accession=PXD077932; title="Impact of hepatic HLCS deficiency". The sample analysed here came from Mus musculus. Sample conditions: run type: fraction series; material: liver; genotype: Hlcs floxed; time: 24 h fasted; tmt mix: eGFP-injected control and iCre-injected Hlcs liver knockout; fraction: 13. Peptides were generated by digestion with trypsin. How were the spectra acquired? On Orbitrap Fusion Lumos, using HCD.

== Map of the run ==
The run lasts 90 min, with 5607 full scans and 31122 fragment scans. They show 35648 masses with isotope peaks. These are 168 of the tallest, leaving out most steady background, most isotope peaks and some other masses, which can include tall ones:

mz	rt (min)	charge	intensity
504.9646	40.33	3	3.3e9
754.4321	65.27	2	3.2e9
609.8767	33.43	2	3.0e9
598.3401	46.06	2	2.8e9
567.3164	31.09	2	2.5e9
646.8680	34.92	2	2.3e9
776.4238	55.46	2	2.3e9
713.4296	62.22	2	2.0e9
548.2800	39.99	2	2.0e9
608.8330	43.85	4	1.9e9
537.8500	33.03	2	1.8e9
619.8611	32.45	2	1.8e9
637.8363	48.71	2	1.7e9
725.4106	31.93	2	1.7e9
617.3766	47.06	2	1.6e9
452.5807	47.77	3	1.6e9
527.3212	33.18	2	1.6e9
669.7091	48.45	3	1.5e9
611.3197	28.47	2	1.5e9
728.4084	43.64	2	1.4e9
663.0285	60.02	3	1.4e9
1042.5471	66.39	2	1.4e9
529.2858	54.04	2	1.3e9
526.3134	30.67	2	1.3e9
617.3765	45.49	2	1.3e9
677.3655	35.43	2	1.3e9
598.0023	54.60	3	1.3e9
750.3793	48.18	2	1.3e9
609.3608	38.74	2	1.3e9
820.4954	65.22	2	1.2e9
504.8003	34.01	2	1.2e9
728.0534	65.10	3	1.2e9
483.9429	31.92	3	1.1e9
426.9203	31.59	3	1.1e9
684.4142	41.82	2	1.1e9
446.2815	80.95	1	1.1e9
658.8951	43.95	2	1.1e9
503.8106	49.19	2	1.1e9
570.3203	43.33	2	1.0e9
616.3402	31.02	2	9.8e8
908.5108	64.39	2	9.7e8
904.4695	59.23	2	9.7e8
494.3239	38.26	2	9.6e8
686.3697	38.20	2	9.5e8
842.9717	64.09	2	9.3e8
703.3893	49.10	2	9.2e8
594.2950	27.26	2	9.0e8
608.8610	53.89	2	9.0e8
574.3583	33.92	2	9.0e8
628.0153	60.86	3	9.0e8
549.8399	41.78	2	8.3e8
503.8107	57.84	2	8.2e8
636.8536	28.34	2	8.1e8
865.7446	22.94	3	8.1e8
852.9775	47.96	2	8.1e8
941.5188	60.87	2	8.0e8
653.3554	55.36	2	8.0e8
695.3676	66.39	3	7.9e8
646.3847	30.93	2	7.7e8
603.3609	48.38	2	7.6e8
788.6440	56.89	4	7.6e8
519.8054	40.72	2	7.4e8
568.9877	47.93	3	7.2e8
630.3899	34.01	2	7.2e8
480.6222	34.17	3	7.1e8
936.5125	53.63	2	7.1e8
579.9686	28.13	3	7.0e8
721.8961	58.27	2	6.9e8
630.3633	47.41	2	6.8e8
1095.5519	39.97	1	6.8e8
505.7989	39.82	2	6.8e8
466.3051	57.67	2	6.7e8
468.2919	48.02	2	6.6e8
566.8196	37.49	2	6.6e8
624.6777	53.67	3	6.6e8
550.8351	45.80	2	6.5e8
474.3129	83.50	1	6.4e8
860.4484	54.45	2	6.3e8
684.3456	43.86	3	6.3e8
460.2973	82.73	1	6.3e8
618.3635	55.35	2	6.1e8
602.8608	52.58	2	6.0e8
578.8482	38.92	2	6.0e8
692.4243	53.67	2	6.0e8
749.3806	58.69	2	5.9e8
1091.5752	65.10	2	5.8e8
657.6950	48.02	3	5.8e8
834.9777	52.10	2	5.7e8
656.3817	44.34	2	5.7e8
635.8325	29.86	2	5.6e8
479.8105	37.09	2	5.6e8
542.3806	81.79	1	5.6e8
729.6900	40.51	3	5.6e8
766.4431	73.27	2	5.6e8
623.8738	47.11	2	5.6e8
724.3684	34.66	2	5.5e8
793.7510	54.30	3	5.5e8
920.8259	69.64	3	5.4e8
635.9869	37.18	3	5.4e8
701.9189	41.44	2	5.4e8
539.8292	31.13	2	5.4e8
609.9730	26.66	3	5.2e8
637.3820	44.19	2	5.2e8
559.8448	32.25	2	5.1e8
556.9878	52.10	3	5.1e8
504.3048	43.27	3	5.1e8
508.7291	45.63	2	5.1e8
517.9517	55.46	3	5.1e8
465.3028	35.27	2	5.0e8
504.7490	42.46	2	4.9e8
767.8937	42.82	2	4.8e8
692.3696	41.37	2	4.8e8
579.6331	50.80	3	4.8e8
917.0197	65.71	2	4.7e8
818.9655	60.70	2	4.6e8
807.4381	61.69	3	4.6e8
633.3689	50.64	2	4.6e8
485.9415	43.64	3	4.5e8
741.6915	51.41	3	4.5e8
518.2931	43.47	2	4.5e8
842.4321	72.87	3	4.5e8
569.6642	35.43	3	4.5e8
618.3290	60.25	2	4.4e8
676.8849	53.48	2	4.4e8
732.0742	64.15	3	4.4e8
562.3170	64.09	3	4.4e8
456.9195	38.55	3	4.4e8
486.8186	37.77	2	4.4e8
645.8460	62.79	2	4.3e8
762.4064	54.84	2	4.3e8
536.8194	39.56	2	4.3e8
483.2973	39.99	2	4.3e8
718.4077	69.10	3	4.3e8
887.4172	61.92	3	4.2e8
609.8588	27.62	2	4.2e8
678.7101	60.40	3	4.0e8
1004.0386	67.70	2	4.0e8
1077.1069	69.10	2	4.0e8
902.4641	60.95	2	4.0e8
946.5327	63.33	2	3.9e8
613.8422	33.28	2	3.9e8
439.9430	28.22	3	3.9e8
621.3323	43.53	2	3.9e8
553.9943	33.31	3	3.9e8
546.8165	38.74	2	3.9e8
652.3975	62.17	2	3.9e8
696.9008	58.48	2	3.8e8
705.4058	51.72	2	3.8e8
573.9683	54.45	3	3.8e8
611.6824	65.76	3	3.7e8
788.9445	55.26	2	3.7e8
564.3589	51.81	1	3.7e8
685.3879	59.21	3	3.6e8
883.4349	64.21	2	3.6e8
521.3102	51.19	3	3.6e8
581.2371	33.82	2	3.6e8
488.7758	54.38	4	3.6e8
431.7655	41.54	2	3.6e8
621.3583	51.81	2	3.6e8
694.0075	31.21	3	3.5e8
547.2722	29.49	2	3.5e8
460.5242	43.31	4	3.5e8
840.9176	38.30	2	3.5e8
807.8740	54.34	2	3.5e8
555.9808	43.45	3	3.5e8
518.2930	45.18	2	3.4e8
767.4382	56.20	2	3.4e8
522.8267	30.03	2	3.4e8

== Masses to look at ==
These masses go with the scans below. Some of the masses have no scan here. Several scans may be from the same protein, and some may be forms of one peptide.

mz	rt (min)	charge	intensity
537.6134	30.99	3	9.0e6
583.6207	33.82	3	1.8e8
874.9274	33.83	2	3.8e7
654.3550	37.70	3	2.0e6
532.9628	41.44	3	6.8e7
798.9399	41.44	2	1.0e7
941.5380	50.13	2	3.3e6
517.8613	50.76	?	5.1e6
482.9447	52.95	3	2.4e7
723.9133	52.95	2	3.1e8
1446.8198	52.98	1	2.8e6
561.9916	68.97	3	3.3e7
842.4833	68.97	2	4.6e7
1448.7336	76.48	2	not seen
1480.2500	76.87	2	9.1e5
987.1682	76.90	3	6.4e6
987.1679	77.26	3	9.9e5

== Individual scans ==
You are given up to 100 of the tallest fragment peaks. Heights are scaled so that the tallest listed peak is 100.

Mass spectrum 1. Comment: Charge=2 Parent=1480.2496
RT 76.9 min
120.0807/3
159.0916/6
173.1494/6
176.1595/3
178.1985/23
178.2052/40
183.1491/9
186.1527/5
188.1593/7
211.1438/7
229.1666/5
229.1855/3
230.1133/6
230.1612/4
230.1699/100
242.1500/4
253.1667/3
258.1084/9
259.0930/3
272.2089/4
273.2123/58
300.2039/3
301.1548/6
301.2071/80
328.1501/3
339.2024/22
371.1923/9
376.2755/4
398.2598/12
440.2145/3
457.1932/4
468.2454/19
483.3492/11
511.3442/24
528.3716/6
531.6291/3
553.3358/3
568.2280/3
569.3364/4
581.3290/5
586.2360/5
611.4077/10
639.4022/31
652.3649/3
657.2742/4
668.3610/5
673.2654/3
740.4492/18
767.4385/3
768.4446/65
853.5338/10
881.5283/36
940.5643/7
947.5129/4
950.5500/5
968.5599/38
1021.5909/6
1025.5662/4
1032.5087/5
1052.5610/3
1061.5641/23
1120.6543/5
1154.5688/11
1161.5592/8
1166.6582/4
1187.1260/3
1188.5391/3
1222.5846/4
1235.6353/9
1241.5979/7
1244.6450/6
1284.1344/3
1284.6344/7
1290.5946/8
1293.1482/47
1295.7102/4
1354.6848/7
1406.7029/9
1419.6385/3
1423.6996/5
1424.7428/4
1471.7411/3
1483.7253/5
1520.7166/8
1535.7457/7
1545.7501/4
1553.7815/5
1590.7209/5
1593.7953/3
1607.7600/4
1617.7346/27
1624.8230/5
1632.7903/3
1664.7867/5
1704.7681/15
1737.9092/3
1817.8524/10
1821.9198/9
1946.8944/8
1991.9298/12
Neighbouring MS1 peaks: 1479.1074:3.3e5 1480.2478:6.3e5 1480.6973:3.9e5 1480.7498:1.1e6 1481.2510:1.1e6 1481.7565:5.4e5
Annotated peaks:
  1222.5846 y10
  1406.7029 y12 +AL
  1535.7457 y13 +E
  1664.7867 y14 +E
  1991.9298 y17 +PTE
  301.2071 b1 +(+229.16)-A
  398.2598 b2 +P
  511.3442 b3 +L
  639.4022 b4 +Q
  768.4446 b5 +E
  881.5283 b6 +L
  968.5599 b7 +S
  1166.6582 b9 +PT
  1295.7102 b10 +E
  1424.7428 b11 +E
  1553.7815 b12 +E
  1624.8230 b13 +A
  1737.9092 b14 +L
  947.5129 b15²⁺ +R
  1061.5641 b17²⁺ +LD
  1235.6353 b20²⁺ +FSN
  1293.1482 b21²⁺ +N(+0.98)
  950.5500 b7-H2O
  1052.5610 b17-H2O²⁺
  1284.1344 b21-H2O²⁺
  1284.6344 b21-NH3²⁺
  273.2123 a1
  483.3492 a3
  611.4077 a4
  740.4492 a5
  853.5338 a6
  940.5643 a7
  1471.7411 prec-NH3²⁺
  183.1491 PL-CO internal
  211.1438 PL internal
  230.1133 QE-CO internal
  242.1500 LQ internal
  258.1084 QE internal
  259.0930 EE internal
  328.1501 PTE internal
  339.2024 PLQ internal
  371.1923 LQE internal
  457.1932 PTEE internal
  468.2454 PLQE internal
  581.3290 PLQEL internal
  586.2360 PTEEE internal
  657.2742 PTEEEA internal
  668.3610 PLQELS internal
  120.0807 Imm-F
  159.0916 Imm-W
  230.1699 tag ion
Candidate: (+229.16)-APLQELSPTEEEALRLDFSNN(+0.98)GWL (confidence 0.99)

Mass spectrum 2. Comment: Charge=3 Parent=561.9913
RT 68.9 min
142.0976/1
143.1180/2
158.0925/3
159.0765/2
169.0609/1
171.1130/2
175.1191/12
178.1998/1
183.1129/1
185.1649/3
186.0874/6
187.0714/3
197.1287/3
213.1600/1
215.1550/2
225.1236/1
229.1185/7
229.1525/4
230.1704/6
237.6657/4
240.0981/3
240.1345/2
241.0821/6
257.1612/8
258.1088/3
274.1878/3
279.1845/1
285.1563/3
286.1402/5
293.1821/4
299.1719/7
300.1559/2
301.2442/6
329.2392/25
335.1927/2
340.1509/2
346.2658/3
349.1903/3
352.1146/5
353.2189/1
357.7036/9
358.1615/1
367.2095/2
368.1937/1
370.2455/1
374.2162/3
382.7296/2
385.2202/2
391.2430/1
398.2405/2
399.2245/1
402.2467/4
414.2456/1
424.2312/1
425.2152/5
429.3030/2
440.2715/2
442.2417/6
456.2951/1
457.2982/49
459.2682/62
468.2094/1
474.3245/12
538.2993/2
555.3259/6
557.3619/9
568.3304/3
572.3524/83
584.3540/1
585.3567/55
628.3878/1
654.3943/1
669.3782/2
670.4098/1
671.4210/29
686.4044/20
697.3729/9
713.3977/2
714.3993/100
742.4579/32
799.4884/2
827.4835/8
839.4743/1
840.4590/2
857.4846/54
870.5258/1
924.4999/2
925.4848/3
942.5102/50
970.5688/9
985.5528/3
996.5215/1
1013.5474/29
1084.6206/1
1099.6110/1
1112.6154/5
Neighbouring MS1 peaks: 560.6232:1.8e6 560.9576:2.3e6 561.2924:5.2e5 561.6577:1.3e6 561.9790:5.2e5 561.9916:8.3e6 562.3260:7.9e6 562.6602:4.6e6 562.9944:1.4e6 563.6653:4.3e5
Annotated peaks:
  175.1191 y1 +R
  274.1878 y2 +V
  402.2467 y3 +Q
  459.2682 y4 +G
  572.3524 y5 +I
  671.4210 y6 +V
  742.4579 y7 +A
  857.4846 y8 +D
  970.5688 y9 +I
  1099.6110 y10 +E
  367.2095 y10³⁺
  329.2392 b1 +(+229.16)-V
  457.2982 b2 +Q
  585.3567 b3 +Q
  714.3993 b4 +E
  827.4835 b5 +I
  942.5102 b6 +D
  1013.5474 b7 +A
  1112.6154 b8 +V
  158.0925 y1-NH3
  257.1612 y2-NH3
  385.2202 y3-NH3
  442.2417 y4-NH3
  555.3259 y5-NH3
  654.3943 y6-NH3
  839.4743 y8-H2O
  840.4590 y8-NH3
  440.2715 b2-NH3
  568.3304 b3-NH3
  697.3729 b4-NH3
  924.4999 b6-H2O
  925.4848 b6-NH3
  996.5215 b7-NH3
  301.2442 a1
  429.3030 a2
  557.3619 a3
  686.4044 a4
  799.4884 a5
  985.5528 a7
  1084.6206 a8
  143.1180 AV-CO internal
  159.0765 DA-CO internal
  171.1130 AV internal
  185.1649 VI-CO internal
  186.0874 GQ internal
  187.0714 DA internal
  213.1600 VI internal
  229.1185 ID internal
  240.0981 QE-H2O internal
  258.1088 QE internal
  285.1563 GQV internal
  286.1402 DAV internal
  299.1719 IGQ internal
  300.1559 IDA internal
  340.1509 EID-H2O internal
  358.1615 EID internal
  398.2405 VIGQ internal
  399.2245 IDAV internal
  230.1704 tag ion
Candidate: (+229.16)-VQQEIDAVIGQVR (confidence 0.99)

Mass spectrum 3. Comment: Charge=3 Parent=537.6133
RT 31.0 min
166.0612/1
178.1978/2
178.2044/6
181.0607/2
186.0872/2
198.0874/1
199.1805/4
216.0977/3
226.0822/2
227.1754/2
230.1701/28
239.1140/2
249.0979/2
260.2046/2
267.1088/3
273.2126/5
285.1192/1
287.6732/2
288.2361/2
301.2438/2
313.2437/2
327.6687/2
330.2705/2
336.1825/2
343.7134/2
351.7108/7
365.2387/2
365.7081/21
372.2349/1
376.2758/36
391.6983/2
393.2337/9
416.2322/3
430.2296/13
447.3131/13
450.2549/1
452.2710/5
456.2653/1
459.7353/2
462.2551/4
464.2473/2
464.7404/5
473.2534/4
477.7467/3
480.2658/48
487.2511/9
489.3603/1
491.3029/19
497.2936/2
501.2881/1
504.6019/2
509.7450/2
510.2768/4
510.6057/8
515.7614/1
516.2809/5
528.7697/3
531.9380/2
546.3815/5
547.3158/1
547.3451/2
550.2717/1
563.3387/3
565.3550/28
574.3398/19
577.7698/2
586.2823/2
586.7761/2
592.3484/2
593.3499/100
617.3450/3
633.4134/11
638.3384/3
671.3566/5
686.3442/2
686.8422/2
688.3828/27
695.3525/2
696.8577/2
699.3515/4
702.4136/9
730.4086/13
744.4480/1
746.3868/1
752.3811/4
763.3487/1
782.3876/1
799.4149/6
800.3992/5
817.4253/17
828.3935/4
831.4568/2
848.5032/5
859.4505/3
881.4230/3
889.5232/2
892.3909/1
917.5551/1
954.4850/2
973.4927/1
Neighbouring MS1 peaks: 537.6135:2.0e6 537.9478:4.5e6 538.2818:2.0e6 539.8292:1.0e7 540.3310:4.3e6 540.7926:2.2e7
Annotated peaks:
  376.2758 y1 +K(+229.16)
  491.3029 y2 +D
  638.3384 y3 +M(+15.99)
  752.3811 y4 +N
  881.4230 y5 +E
  509.7450 y6²⁺ +H
  393.2337 b1 +(+229.16)-Y
  480.2658 b2 +S
  593.3499 b3 +L
  730.4086 b4 +H
  365.7081 b4²⁺
  859.4505 b5 +E
  430.2296 b5²⁺
  973.4927 b6 +N
  487.2511 b6²⁺
  574.3398 y3-CH4SO
  688.3828 y4-CH4SO
  817.4253 y5-CH4SO
  954.4850 y6-CH4SO
  477.7467 y6-CH4SO²⁺
  462.2551 b2-H2O
  365.2387 a1
  452.2710 a2
  565.3550 a3
  702.4136 a4
  831.4568 a5
  516.2809 prec-CH4SO³⁺
  531.9380 prec-NH3³⁺
  239.1140 HE-CO internal
  249.0979 HE-H2O internal
  267.1088 HE internal
  230.1701 tag ion
Candidate: (+229.16)-YSLHENM(+15.99)DK(+229.16) (confidence 0.99)

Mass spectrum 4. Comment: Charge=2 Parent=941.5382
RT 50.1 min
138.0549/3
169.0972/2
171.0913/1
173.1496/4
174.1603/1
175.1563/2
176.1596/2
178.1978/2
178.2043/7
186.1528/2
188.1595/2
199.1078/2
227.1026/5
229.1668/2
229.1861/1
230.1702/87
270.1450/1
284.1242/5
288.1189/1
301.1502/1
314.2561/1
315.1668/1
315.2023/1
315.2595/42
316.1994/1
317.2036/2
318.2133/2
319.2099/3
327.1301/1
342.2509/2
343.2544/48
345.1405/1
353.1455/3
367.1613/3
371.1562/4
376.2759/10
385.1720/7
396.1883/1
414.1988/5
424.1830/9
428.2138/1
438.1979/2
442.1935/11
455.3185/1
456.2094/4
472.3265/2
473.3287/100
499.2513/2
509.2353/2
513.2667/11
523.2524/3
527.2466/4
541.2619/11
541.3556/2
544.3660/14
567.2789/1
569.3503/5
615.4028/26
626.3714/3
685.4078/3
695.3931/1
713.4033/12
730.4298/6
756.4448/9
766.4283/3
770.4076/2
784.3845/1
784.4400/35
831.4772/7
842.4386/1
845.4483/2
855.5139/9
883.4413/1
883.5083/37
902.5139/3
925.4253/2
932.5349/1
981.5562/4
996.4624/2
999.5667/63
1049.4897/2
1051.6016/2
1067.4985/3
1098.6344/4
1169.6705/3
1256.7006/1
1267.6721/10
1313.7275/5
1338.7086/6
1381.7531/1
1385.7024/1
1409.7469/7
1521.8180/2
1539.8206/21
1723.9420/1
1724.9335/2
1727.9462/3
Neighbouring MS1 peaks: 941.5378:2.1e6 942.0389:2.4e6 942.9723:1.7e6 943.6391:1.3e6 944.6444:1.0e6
Annotated peaks:
  376.2759 y1 +K(+229.16)
  473.3287 y2 +P
  544.3660 y3 +A
  615.4028 y4 +A
  730.4298 y5 +D
  831.4772 y6 +T
  902.5139 y7 +A
  999.5667 y8 +P
  1098.6344 y9 +V
  1169.6705 y10 +A
  1256.7006 y11 +S
  1313.7275 y12 +G
  1539.8206 y14 +PE
  770.4076 y14²⁺
  343.2544 b1 +(+229.16)-I
  569.3503 b3 +PE
  626.3714 b4 +G
  713.4033 b5 +S
  784.4400 b6 +A
  883.5083 b7 +V
  1051.6016 b9 +PA
  1267.6721 b11 +TD
  1338.7086 b12 +A
  1409.7469 b13 +A
  455.3185 y2-H2O
  981.5562 y8-H2O
  1521.8180 y14-H2O
  695.3931 b5-H2O
  766.4283 b6-H2O
  315.2595 a1
  541.3556 a3
  685.4078 a5
  756.4448 a6
  855.5139 a7
  1381.7531 a13
  932.5349 prec-H2O²⁺
  169.0972 PA internal
  199.1078 PE-CO internal
  227.1026 PE internal
  270.1450 PAT internal
  284.1242 PEG internal
  288.1189 ATD internal
  315.1668 GSAV internal
  345.1405 EGSA internal
  371.1562 PEGS internal
  385.1720 PATD internal
  442.1935 PEGSA internal
  456.2094 PATDA internal
  527.2466 PATDAA internal
  541.2619 PEGSAV internal
  230.1702 tag ion
Candidate: (+229.16)-IPEGSAVPATDAAPK(+229.16) (confidence 0.99)

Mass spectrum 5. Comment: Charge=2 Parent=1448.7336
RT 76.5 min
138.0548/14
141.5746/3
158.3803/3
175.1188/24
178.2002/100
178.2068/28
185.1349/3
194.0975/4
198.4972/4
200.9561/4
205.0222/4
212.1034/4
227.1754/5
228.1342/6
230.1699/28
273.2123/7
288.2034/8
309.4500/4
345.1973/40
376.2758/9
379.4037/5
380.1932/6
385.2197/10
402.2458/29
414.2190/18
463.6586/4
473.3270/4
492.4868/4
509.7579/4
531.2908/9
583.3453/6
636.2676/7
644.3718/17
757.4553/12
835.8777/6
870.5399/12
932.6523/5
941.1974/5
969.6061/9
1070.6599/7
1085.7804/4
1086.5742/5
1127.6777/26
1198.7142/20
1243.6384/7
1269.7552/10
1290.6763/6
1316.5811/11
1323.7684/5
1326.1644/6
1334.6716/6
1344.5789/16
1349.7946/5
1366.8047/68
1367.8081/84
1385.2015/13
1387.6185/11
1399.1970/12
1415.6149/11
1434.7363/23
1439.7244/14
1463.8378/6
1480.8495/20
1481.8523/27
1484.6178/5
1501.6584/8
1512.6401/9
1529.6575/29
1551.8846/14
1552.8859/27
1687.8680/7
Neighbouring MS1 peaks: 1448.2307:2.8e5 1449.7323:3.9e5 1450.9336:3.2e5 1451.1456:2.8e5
Annotated peaks:
  175.1188 y1 +R
  288.2034 y2 +L
  402.2458 y3 +N
  531.2908 y4 +E
  644.3718 y5 +L
  757.4553 y6 +L
  870.5399 y7 +I
  969.6061 y8 +V
  1070.6599 y9 +T
  1127.6777 y10 +G
  1198.7142 y11 +A
  1269.7552 y12 +A
  1366.8047 y13 +P
  1480.8495 y14 +N
  1551.8846 y15 +A
  385.2197 y3-NH3
  230.1699 tag ion
  1367.8081 y13 13C
  1481.8523 y14 13C
Candidate: (+229.16)-C(+57.02)VGPEVENAC(+57.02)ANPAAGTVILLENLR (confidence 0.90)

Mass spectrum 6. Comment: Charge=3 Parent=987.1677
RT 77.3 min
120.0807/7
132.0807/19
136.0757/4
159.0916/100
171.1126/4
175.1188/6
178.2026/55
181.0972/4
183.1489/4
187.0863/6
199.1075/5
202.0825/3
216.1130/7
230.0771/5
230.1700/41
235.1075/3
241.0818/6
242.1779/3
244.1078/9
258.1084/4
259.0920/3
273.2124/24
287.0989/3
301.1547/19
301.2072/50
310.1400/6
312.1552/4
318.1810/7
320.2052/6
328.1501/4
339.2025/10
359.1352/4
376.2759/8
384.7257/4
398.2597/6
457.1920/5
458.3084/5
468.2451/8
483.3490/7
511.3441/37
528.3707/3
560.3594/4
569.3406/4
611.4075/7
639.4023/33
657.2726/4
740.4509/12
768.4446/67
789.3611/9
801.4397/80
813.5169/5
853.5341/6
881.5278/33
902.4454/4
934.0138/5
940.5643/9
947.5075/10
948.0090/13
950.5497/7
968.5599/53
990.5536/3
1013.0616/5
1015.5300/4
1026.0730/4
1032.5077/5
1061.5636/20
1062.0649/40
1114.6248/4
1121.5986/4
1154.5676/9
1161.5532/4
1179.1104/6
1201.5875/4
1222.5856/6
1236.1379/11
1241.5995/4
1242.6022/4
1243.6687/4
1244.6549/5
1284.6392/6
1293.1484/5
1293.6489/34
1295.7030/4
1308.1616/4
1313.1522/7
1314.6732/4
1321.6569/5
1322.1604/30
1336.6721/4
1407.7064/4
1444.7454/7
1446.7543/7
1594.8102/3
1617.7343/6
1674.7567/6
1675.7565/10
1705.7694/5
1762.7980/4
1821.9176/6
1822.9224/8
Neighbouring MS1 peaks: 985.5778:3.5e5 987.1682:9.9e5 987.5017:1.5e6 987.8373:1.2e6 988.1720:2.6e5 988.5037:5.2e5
The same neutral mass as scan 1, at another charge and at about the same time. Shared peaks include that scan's b5, b6, b7, b10, b15²⁺, b17²⁺, b21²⁺ and y10.
Annotated peaks:
  318.1810 y2 +WL
  1222.5856 y10
  301.2072 b1 +(+229.16)-A
  398.2597 b2 +P
  511.3441 b3 +L
  639.4023 b4 +Q
  768.4446 b5 +E
  881.5278 b6 +L
  968.5599 b7 +S
  1295.7030 b10 +PTE
  947.5075 b15²⁺
  1061.5636 b17²⁺ +LD
  1293.1484 b21²⁺
  1321.6569 b22²⁺ +G
  950.5497 b7-H2O
  1407.7064 b11-NH3
  1284.6392 b21-NH3²⁺
  1313.1522 b22-NH3²⁺
  273.2124 a1
  483.3490 a3
  611.4075 a4
  740.4509 a5
  853.5341 a6
  940.5643 a7
  171.1126 PT-CO internal
  181.0972 PT-H2O internal
  199.1075 PT internal
  202.0825 SN internal
  216.1130 GW-CO internal
  230.0771 NN(+0.98) internal
  235.1075 FS internal
  241.0818 EE-H2O internal
  244.1078 GW internal
  258.1084 QE internal
  259.0920 EE internal
  287.0989 NN(+0.98)G internal
  310.1400 PTE-H2O internal
  328.1501 PTE internal
  339.2025 PLQ internal
  359.1352 N(+0.98)GW internal
  457.1920 PTEE internal
  468.2451 PLQE internal
  657.2726 PTEEEA internal
  120.0807 Imm-F
  159.0916 Imm-W
  230.1700 tag ion
  948.0090 b15²⁺ 13C
  1062.0649 b17²⁺ 13C
Candidate: (+229.16)-APLQELSPTEEEALRLDFSNN(+0.98)GWL (confidence 0.65); else (+229.16)-APLQELSPTEEEALRLDFSN(+0.98)NGWL (confidence 0.25)

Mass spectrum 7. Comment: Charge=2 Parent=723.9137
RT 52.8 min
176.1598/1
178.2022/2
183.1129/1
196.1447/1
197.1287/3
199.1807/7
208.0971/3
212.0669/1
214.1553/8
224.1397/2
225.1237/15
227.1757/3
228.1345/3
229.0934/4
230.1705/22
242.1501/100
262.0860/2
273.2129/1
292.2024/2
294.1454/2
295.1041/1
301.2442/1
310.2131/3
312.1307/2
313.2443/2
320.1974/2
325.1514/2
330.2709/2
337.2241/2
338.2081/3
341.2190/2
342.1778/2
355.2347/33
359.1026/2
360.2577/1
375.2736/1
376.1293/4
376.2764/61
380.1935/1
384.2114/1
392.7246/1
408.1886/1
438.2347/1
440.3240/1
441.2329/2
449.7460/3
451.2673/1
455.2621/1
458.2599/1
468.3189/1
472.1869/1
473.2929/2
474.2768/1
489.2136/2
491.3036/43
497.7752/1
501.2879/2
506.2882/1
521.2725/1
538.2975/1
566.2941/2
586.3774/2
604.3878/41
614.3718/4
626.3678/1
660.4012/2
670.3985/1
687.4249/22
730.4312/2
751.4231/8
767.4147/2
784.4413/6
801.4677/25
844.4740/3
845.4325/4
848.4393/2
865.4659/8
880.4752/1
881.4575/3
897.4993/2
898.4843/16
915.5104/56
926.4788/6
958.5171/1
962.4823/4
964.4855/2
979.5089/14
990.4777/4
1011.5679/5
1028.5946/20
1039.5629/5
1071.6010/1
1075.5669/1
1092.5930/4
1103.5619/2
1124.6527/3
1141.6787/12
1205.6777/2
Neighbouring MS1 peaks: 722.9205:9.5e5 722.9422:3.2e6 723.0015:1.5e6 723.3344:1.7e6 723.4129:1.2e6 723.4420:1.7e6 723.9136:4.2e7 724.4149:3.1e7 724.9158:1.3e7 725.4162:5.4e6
Annotated peaks:
  376.2764 y1 +K(+229.16)
  491.3036 y2 +D
  604.3878 y3 +L
  751.4231 y4 +M(+15.99)
  865.4659 y5 +N
  979.5089 y6 +N
  1092.5930 y7 +I
  1205.6777 y8 +L
  242.1501 b2 +IQ
  355.2347 b3 +L
  468.3189 b4 +I
  473.2929 y2-H2O
  474.2768 y2-NH3
  586.3774 y3-H2O
  687.4249 y4-CH4SO
  801.4677 y5-CH4SO
  848.4393 y5-NH3
  915.5104 y6-CH4SO
  962.4823 y6-NH3
  1028.5946 y7-CH4SO
  1075.5669 y7-NH3
  1141.6787 y8-CH4SO
  224.1397 b2-H2O
  225.1237 b2-NH3
  337.2241 b3-H2O
  338.2081 b3-NH3
  214.1553 a2
  440.3240 a4
  199.1807 LI-CO internal
  227.1757 LI internal
  228.1345 IN internal
  229.0934 NN internal
  262.0860 NM(+15.99) internal
  341.2190 LIN internal
  342.1778 INN internal
  376.1293 NNM(+15.99) internal
  455.2621 LINN internal
  489.2136 INNM(+15.99) internal
  230.1705 tag ion
Candidate: IQLINNM(+15.99)LDK(+229.16) (confidence 0.99)

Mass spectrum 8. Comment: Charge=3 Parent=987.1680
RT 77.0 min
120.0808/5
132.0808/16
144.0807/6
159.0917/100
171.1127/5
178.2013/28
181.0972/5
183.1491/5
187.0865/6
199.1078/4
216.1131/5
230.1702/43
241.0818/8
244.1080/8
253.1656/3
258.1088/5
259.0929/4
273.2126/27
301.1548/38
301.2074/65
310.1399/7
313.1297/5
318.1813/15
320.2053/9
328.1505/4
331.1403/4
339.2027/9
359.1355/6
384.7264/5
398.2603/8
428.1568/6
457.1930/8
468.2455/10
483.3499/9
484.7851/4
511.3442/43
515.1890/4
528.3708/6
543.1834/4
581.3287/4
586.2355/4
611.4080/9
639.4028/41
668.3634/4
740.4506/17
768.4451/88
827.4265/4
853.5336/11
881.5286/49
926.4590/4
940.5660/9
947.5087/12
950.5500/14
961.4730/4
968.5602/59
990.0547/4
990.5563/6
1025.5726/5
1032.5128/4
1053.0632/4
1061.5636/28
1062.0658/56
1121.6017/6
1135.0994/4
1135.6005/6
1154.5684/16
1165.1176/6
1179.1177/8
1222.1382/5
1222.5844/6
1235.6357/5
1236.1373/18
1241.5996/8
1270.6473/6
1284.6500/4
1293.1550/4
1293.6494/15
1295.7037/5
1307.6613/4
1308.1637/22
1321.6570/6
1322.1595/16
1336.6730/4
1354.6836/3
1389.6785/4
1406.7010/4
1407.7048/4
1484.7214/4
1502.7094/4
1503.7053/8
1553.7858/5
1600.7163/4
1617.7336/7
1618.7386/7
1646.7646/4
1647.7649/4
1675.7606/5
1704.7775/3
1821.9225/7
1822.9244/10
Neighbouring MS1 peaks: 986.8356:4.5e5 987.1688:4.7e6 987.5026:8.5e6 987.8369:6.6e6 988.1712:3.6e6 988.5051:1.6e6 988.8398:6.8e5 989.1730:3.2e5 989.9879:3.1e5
Same neutral mass as scan 1, in a different charge state and at about the same time. Shared peaks include scan 1's b10, b12, b15²⁺, b17²⁺, b20²⁺, b21²⁺, y10 and y12.
Annotated peaks:
  318.1813 y2 +WL
  1222.5844 y10
  1406.7010 y12 +AL
  301.2074 b1 +(+229.16)-A
  398.2603 b2 +P
  511.3442 b3 +L
  639.4028 b4 +Q
  768.4451 b5 +E
  881.5286 b6 +L
  968.5602 b7 +S
  1295.7037 b10 +PTE
  1553.7858 b12 +EE
  947.5087 b15²⁺ +ALR
  1061.5636 b17²⁺ +LD
  1135.0994 b18²⁺ +F
  1235.6357 b20²⁺ +SN
  1293.1550 b21²⁺ +N(+0.98)
  1321.6570 b22²⁺ +G
  1389.6785 y12-NH3
  1647.7649 y14-NH3
  950.5500 b7-H2O
  273.2126 a1
  483.3499 a3
  611.4080 a4
  740.4506 a5
  853.5336 a6
  940.5660 a7
  171.1127 PT-CO internal
  181.0972 PT-H2O internal
  199.1078 PT internal
  216.1131 GW-CO internal
  241.0818 EE-H2O internal
  244.1080 GW internal
  258.1088 QE internal
  259.0929 EE internal
  310.1399 PTE-H2O internal
  328.1505 PTE internal
  339.2027 PLQ internal
  359.1355 N(+0.98)GW internal
  457.1930 PTEE internal
  468.2455 PLQE internal
  581.3287 PLQEL internal
  586.2355 PTEEE internal
  668.3634 PLQELS internal
  120.0808 Imm-F
  159.0917 Imm-W
  230.1702 tag ion
  1062.0658 b17²⁺ 13C
  1135.6005 b18²⁺ 13C
  1322.1595 b22²⁺ 13C
  1407.7048 y12 13C
Candidate: (+229.16)-APLQELSPTEEEALRLDFSNN(+0.98)GWL (confidence 0.80); else (+229.16)-APLQELSPTEEEALRLDFSN(+0.98)NGWL (confidence 0.10)

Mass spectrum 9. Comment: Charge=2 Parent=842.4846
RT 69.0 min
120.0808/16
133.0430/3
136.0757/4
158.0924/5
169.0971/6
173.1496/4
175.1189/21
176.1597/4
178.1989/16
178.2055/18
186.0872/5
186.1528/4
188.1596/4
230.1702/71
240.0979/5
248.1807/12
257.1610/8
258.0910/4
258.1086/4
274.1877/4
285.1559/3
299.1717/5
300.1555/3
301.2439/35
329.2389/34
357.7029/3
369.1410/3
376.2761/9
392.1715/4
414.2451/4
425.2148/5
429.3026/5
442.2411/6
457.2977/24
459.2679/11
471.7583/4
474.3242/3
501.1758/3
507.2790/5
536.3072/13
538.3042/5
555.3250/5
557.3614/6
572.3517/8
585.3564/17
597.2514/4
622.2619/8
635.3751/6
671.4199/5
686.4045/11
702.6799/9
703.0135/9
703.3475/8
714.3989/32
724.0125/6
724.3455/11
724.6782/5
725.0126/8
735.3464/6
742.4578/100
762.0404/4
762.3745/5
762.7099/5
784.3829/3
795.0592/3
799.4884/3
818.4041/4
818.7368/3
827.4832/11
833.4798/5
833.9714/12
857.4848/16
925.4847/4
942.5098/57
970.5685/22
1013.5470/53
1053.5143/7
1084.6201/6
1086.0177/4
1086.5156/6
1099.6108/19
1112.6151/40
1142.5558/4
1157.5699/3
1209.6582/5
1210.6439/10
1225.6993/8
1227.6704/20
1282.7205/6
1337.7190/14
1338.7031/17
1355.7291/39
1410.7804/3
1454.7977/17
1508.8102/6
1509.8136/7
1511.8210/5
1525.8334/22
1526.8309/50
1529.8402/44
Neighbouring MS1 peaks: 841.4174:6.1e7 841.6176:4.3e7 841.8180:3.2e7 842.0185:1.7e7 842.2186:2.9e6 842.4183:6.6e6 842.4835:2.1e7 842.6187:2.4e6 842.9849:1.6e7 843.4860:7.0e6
The same neutral mass as scan 2, at another charge and at about the same time. Shared peaks include scan 2's y2, y4, y5, y6, y7, y8, y9 and y10.
Annotated peaks:
  175.1189 y1 +R
  274.1877 y2 +V
  459.2679 y4 +GQ
  572.3517 y5 +I
  671.4199 y6 +V
  742.4578 y7 +A
  857.4848 y8 +D
  970.5685 y9 +I
  1099.6108 y10 +E
  1227.6704 y11 +Q
  1355.7291 y12 +Q
  329.2389 b1 +(+229.16)-V
  457.2977 b2 +Q
  585.3564 b3 +Q
  714.3989 b4 +E
  827.4832 b5 +I
  942.5098 b6 +D
  1013.5470 b7 +A
  1112.6151 b8 +V
  1225.6993 b9 +I
  1282.7205 b10 +G
  1410.7804 b11 +Q
  158.0924 y1-NH3
  257.1610 y2-NH3
  442.2411 y4-NH3
  555.3250 y5-NH3
  1209.6582 y11-H2O
  1210.6439 y11-NH3
  1337.7190 y12-H2O
  1338.7031 y12-NH3
  925.4847 b6-NH3
  301.2439 a1
  429.3026 a2
  557.3614 a3
  686.4045 a4
  799.4884 a5
  1084.6201 a8
  833.4798 prec-H2O²⁺
  833.9714 prec-NH3²⁺
  186.0872 GQ internal
  240.0979 QE-H2O internal
  258.1086 QE internal
  285.1559 GQV internal
  299.1717 IGQ internal
  300.1555 IDA internal
  230.1702 tag ion
Candidate: (+229.16)-VQQEIDAVIGQVR (confidence 0.99)

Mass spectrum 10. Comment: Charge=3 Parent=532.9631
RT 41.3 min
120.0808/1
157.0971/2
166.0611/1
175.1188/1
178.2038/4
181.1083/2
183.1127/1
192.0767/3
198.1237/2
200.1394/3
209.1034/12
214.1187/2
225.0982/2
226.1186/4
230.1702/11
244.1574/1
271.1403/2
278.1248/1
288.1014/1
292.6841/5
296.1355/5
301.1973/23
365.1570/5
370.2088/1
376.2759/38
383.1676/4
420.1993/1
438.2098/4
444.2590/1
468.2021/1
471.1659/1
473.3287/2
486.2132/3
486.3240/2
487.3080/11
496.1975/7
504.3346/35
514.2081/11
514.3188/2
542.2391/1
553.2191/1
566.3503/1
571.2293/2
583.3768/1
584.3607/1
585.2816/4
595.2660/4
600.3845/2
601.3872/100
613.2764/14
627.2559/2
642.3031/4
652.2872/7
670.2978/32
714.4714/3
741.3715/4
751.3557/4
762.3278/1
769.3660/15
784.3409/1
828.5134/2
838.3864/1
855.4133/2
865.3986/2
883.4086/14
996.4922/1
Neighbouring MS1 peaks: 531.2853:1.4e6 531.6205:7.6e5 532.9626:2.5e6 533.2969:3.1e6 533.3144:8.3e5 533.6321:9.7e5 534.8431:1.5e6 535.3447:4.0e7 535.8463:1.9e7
Annotated peaks:
  376.2759 y1 +K(+229.16)
  504.3346 y2 +Q
  601.3872 y3 +P
  301.1973 y3²⁺
  714.4714 y4 +L
  828.5134 y5 +N
  209.1034 b2 +AH
  296.1355 b3 +S
  383.1676 b4 +S
  514.2081 b5 +M
  613.2764 b6 +V
  670.2978 b7 +G
  769.3660 b8 +V
  883.4086 b9 +N
  996.4922 b10 +L
  486.3240 y2-H2O
  487.3080 y2-NH3
  244.1574 y2-NH3²⁺
  583.3768 y3-H2O
  584.3607 y3-NH3
  292.6841 y3-NH3²⁺
  278.1248 b3-H2O
  365.1570 b4-H2O
  496.1975 b5-H2O
  595.2660 b6-H2O
  652.2872 b7-H2O
  751.3557 b8-H2O
  865.3986 b9-H2O
  181.1083 a2
  486.2132 a5
  585.2816 a6
  642.3031 a7
  741.3715 a8
  855.4133 a9
  157.0971 VG internal
  198.1237 PQ-CO internal
  214.1187 VN internal
  225.0982 HS internal
  226.1186 PQ internal
  271.1403 GVN internal
  370.2088 VGVN internal
  230.1702 tag ion
Candidate: AHSSMVGVNLPQK(+229.16) (confidence 0.99)

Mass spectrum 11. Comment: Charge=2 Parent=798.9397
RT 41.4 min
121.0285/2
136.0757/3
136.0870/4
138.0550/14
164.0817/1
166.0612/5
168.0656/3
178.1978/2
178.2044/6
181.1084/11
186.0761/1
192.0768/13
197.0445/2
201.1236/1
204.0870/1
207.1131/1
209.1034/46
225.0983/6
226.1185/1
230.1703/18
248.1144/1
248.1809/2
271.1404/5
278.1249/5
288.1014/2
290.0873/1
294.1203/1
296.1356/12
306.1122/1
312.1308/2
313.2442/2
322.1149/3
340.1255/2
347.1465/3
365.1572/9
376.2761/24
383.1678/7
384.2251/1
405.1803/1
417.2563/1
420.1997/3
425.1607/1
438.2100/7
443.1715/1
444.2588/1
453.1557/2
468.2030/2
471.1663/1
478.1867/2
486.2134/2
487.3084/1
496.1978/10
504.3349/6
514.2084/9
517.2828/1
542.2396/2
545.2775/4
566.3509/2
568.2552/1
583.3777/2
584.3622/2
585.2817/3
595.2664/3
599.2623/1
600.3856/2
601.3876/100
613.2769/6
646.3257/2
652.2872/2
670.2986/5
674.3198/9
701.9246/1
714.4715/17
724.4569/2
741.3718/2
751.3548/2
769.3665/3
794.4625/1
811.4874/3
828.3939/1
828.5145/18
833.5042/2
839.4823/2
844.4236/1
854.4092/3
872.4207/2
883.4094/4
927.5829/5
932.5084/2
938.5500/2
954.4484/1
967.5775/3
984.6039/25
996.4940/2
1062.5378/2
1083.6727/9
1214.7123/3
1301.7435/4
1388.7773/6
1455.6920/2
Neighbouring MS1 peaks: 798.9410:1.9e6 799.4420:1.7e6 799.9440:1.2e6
The same neutral mass as scan 10, at another charge and at about the same time. Shared peaks include that scan's b8, b9, b10, y1, y2, y3, y4 and y5.
Annotated peaks:
  376.2761 y1 +K(+229.16)
  504.3349 y2 +Q
  601.3876 y3 +P
  714.4715 y4 +L
  828.5145 y5 +N
  927.5829 y6 +V
  984.6039 y7 +G
  1083.6727 y8 +V
  1214.7123 y9 +M
  1301.7435 y10 +S
  1388.7773 y11 +S
  209.1034 b2 +AH
  296.1356 b3 +S
  383.1678 b4 +S
  514.2084 b5 +M
  613.2769 b6 +V
  670.2986 b7 +G
  769.3665 b8 +V
  883.4094 b9 +N
  996.4940 b10 +L
  487.3084 y2-NH3
  583.3777 y3-H2O
  584.3622 y3-NH3
  811.4874 y5-NH3
  967.5775 y7-NH3
  278.1249 b3-H2O
  365.1572 b4-H2O
  496.1978 b5-H2O
  595.2664 b6-H2O
  652.2872 b7-H2O
  751.3548 b8-H2O
  181.1084 a2
  486.2134 a5
  585.2817 a6
  741.3718 a8
  225.0983 HS internal
  226.1185 PQ internal
  271.1404 GVN internal
  288.1014 SSM-H2O internal
  294.1203 HSS-H2O internal
  306.1122 SSM internal
  312.1308 HSS internal
  384.2251 GVNL internal
  405.1803 SSMV internal
  443.1715 HSSM internal
  230.1703 tag ion
Candidate: AHSSMVGVNLPQK(+229.16) (confidence 0.99)

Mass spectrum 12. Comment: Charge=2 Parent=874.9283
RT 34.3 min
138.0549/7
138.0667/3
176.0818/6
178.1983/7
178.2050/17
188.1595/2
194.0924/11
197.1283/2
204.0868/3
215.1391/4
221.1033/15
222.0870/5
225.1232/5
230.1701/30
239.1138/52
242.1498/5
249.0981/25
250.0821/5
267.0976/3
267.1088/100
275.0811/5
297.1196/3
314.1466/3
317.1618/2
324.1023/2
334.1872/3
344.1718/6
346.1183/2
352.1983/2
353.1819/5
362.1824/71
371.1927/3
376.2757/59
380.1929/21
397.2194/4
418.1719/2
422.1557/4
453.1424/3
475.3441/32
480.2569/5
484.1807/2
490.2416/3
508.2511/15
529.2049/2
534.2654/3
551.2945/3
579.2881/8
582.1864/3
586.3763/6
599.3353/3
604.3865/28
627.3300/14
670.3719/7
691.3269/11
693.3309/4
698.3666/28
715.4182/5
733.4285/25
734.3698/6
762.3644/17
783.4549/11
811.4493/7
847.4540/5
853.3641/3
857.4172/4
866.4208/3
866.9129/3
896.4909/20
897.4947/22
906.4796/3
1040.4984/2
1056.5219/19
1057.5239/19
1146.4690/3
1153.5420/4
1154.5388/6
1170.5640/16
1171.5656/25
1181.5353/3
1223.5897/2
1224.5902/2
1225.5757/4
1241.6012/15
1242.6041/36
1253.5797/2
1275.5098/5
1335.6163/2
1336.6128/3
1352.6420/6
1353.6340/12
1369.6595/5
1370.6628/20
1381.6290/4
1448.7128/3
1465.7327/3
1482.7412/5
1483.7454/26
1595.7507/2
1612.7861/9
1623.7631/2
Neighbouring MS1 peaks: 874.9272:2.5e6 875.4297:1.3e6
Annotated peaks:
  376.2757 y1 +K(+229.16)
  475.3441 y2 +V
  604.3865 y3 +E
  733.4285 y4 +E
  896.4909 y5 +Y
  1056.5219 y6 +C(+57.02)
  1170.5640 y7 +N
  1241.6012 y8 +A
  1369.6595 y9 +Q
  1482.7412 y10 +L
  267.1088 b2 +HE
  380.1929 b3 +L
  508.2511 b4 +Q
  579.2881 b5 +A
  693.3309 b6 +N
  853.3641 b7 +C(+57.02)
  586.3763 y3-H2O
  715.4182 y4-H2O
  1153.5420 y7-NH3
  1223.5897 y8-H2O
  1352.6420 y9-NH3
  249.0981 b2-H2O
  362.1824 b3-H2O
  490.2416 b4-H2O
  239.1138 a2
  352.1983 a3
  480.2569 a4
  551.2945 a5
  866.4208 prec-NH3²⁺
  242.1498 LQ internal
  275.0811 NC(+57.02) internal
  314.1466 QAN internal
  324.1023 C(+57.02)Y internal
  346.1183 ANC(+57.02) internal
  353.1819 ELQ-H2O internal
  371.1927 ELQ internal
  422.1557 YEE internal
  453.1424 C(+57.02)YE internal
  582.1864 C(+57.02)YEE internal
  230.1701 tag ion
  897.4947 y5 13C
  1057.5239 y6 13C
  1154.5388 y7-NH3 13C
  1224.5902 y8-H2O 13C
Candidate: HELQANC(+57.02)YEEVK(+229.16) (confidence 0.99)

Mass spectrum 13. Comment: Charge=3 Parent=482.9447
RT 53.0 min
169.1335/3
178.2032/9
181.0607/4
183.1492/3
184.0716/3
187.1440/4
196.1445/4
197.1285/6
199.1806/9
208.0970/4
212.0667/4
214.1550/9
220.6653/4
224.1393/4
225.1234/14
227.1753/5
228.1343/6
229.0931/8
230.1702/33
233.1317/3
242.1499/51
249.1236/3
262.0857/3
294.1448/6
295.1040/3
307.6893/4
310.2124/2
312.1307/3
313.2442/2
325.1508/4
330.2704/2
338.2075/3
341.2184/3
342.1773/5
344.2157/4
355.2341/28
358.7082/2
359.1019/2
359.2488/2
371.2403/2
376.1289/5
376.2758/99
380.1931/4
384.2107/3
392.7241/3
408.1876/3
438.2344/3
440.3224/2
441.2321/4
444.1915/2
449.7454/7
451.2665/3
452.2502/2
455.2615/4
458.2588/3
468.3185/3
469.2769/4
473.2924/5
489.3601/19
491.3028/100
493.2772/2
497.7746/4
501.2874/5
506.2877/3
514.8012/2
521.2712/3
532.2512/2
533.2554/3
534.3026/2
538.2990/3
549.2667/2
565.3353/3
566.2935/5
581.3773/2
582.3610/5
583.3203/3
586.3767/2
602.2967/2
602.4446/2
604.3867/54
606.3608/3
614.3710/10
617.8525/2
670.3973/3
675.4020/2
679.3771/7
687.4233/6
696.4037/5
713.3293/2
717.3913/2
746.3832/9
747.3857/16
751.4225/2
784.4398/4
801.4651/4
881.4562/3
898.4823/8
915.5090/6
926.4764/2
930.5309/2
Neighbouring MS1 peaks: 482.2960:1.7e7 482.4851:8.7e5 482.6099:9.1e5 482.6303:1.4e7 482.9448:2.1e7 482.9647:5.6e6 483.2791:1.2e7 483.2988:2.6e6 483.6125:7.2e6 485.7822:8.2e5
The same neutral mass as scan 7, at another charge and at about the same time. Recurring here: scan 7's b2, b3, b4, y1, y2, y3 and y4.
Annotated peaks:
  376.2758 y1 +K(+229.16)
  491.3028 y2 +D
  604.3867 y3 +L
  751.4225 y4 +M(+15.99)
  242.1499 b2 +IQ
  355.2341 b3 +L
  468.3185 b4 +I
  582.3610 b5 +N
  696.4037 b6 +N
  359.2488 y1-NH3
  473.2924 y2-H2O
  586.3767 y3-H2O
  687.4233 y4-CH4SO
  801.4651 y5-CH4SO
  915.5090 y6-CH4SO
  224.1393 b2-H2O
  225.1234 b2-NH3
  338.2075 b3-NH3
  565.3353 b5-NH3
  679.3771 b6-NH3
  214.1550 a2
  440.3224 a4
  199.1806 LI-CO internal
  227.1753 LI internal
  228.1343 IN internal
  229.0931 NN internal
  262.0857 NM(+15.99) internal
  341.2184 LIN internal
  342.1773 INN internal
  376.1289 NNM(+15.99) internal
  455.2615 LINN internal
  469.2769 QLIN internal
  230.1702 tag ion
Candidate: IQLINNM(+15.99)LDK(+229.16) (confidence 0.99)

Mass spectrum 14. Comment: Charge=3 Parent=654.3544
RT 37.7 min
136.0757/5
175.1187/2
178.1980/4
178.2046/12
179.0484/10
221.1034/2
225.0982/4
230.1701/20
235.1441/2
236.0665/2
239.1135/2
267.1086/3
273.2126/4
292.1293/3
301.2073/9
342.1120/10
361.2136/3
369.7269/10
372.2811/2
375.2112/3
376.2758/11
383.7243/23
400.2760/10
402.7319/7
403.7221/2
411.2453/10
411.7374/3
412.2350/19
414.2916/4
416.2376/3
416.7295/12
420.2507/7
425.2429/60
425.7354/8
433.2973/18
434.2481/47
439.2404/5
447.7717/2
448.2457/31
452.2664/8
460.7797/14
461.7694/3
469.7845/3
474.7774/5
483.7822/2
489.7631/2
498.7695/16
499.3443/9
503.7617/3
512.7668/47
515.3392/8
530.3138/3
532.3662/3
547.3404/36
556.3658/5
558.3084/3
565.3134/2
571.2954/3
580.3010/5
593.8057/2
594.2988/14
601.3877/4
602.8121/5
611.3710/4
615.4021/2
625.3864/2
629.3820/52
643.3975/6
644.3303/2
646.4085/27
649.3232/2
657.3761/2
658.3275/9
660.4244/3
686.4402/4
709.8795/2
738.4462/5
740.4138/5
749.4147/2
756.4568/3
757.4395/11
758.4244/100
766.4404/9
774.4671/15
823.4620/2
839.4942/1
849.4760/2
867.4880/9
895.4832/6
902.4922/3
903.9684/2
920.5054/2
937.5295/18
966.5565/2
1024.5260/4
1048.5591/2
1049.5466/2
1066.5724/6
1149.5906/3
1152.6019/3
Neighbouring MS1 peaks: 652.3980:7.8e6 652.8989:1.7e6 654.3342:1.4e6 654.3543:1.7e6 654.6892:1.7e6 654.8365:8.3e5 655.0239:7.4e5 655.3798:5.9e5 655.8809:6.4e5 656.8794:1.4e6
Annotated peaks:
  376.2758 y1 +K(+229.16)
  433.2973 y2 +G
  547.3404 y3 +N
  646.4085 y4 +V
  774.4671 y5 +Q
  937.5295 y6 +Y
  1066.5724 y7 +E
  301.2073 b1 +(+229.16)-A
  400.2760 b2 +V
  499.3443 b3 +V
  556.3658 b4 +G
  643.3975 b5 +S
  758.4244 b6 +D
  895.4832 b7 +H
  448.2457 b7²⁺
  1024.5260 b8 +E
  512.7668 b8²⁺
  594.2988 b9²⁺ +Y
  658.3275 b10²⁺ +Q
  530.3138 y3-NH3
  629.3820 y4-NH3
  757.4395 y5-NH3
  920.5054 y6-NH3
  1048.5591 y7-H2O
  1049.5466 y7-NH3
  593.8057 y8-NH3²⁺
  625.3864 b5-H2O
  740.4138 b6-H2O
  439.2404 b7-H2O²⁺
  503.7617 b8-H2O²⁺
  649.3232 b10-H2O²⁺
  273.2126 a1
  372.2811 a2
  615.4021 a5
  867.4880 a7
  239.1135 HE-CO internal
  267.1086 HE internal
  292.1293 YQ internal
  136.0757 Imm-Y
  230.1701 tag ion
Candidate: (+229.16)-AVVGSDHEYQVNGK(+229.16) (confidence 0.99)

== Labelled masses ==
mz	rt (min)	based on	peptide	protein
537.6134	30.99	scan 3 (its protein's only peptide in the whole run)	(+229.16)-YSLHENM(+15.99)DK(+229.16)	Abhd6 (rests on one peptide)
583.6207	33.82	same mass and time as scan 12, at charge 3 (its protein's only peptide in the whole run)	HELQANC(+57.02)YEEVK(+229.16)	Cfl1 (rests on one peptide)
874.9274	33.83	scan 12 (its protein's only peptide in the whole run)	HELQANC(+57.02)YEEVK(+229.16)	Cfl1 (rests on one peptide)
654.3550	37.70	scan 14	(+229.16)-AVVGSDHEYQVNGK(+229.16)	Septin9
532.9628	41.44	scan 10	AHSSMVGVNLPQK(+229.16)	Pgk1
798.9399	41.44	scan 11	AHSSMVGVNLPQK(+229.16)	Pgk1
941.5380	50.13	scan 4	(+229.16)-IPEGSAVPATDAAPK(+229.16)	Septin9
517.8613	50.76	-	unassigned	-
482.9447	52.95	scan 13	IQLINNM(+15.99)LDK(+229.16)	Pgk1
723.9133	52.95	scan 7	IQLINNM(+15.99)LDK(+229.16)	Pgk1
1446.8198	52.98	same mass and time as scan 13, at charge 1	IQLINNM(+15.99)LDK(+229.16)	Pgk1
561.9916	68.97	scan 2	(+229.16)-VQQEIDAVIGQVR	Cyp2d10
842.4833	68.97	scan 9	(+229.16)-VQQEIDAVIGQVR	Cyp2d10
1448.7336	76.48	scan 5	(+229.16)-C(+57.02)VGPEVENAC(+57.02)ANPAAGTVILLENLR	Pgk1
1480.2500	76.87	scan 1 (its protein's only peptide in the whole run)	(+229.16)-APLQELSPTEEEALRLDFSNN(+0.98)GWL	Hoga1 (rests on one peptide)
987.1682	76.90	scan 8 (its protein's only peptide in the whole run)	(+229.16)-APLQELSPTEEEALRLDFSNN(+0.98)GWL (site uncertain)	Hoga1 (rests on one peptide)
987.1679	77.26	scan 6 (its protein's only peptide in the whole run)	(+229.16)-APLQELSPTEEEALRLDFSNN(+0.98)GWL (site uncertain)	Hoga1 (rests on one peptide)

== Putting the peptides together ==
- Scans 4 and 14: 2 peptides of Septin-9 (Septin9, Q80UG5). These scans cover residues 173-187 and 496-509 of its 583 residues.
- Scans 5, 7, 10, 11 and 13: 3 peptides of Phosphoglycerate kinase 1 (Pgk1, P09411). These scans cover residues 99-123, 172-184 and 221-230 of its 417 residues.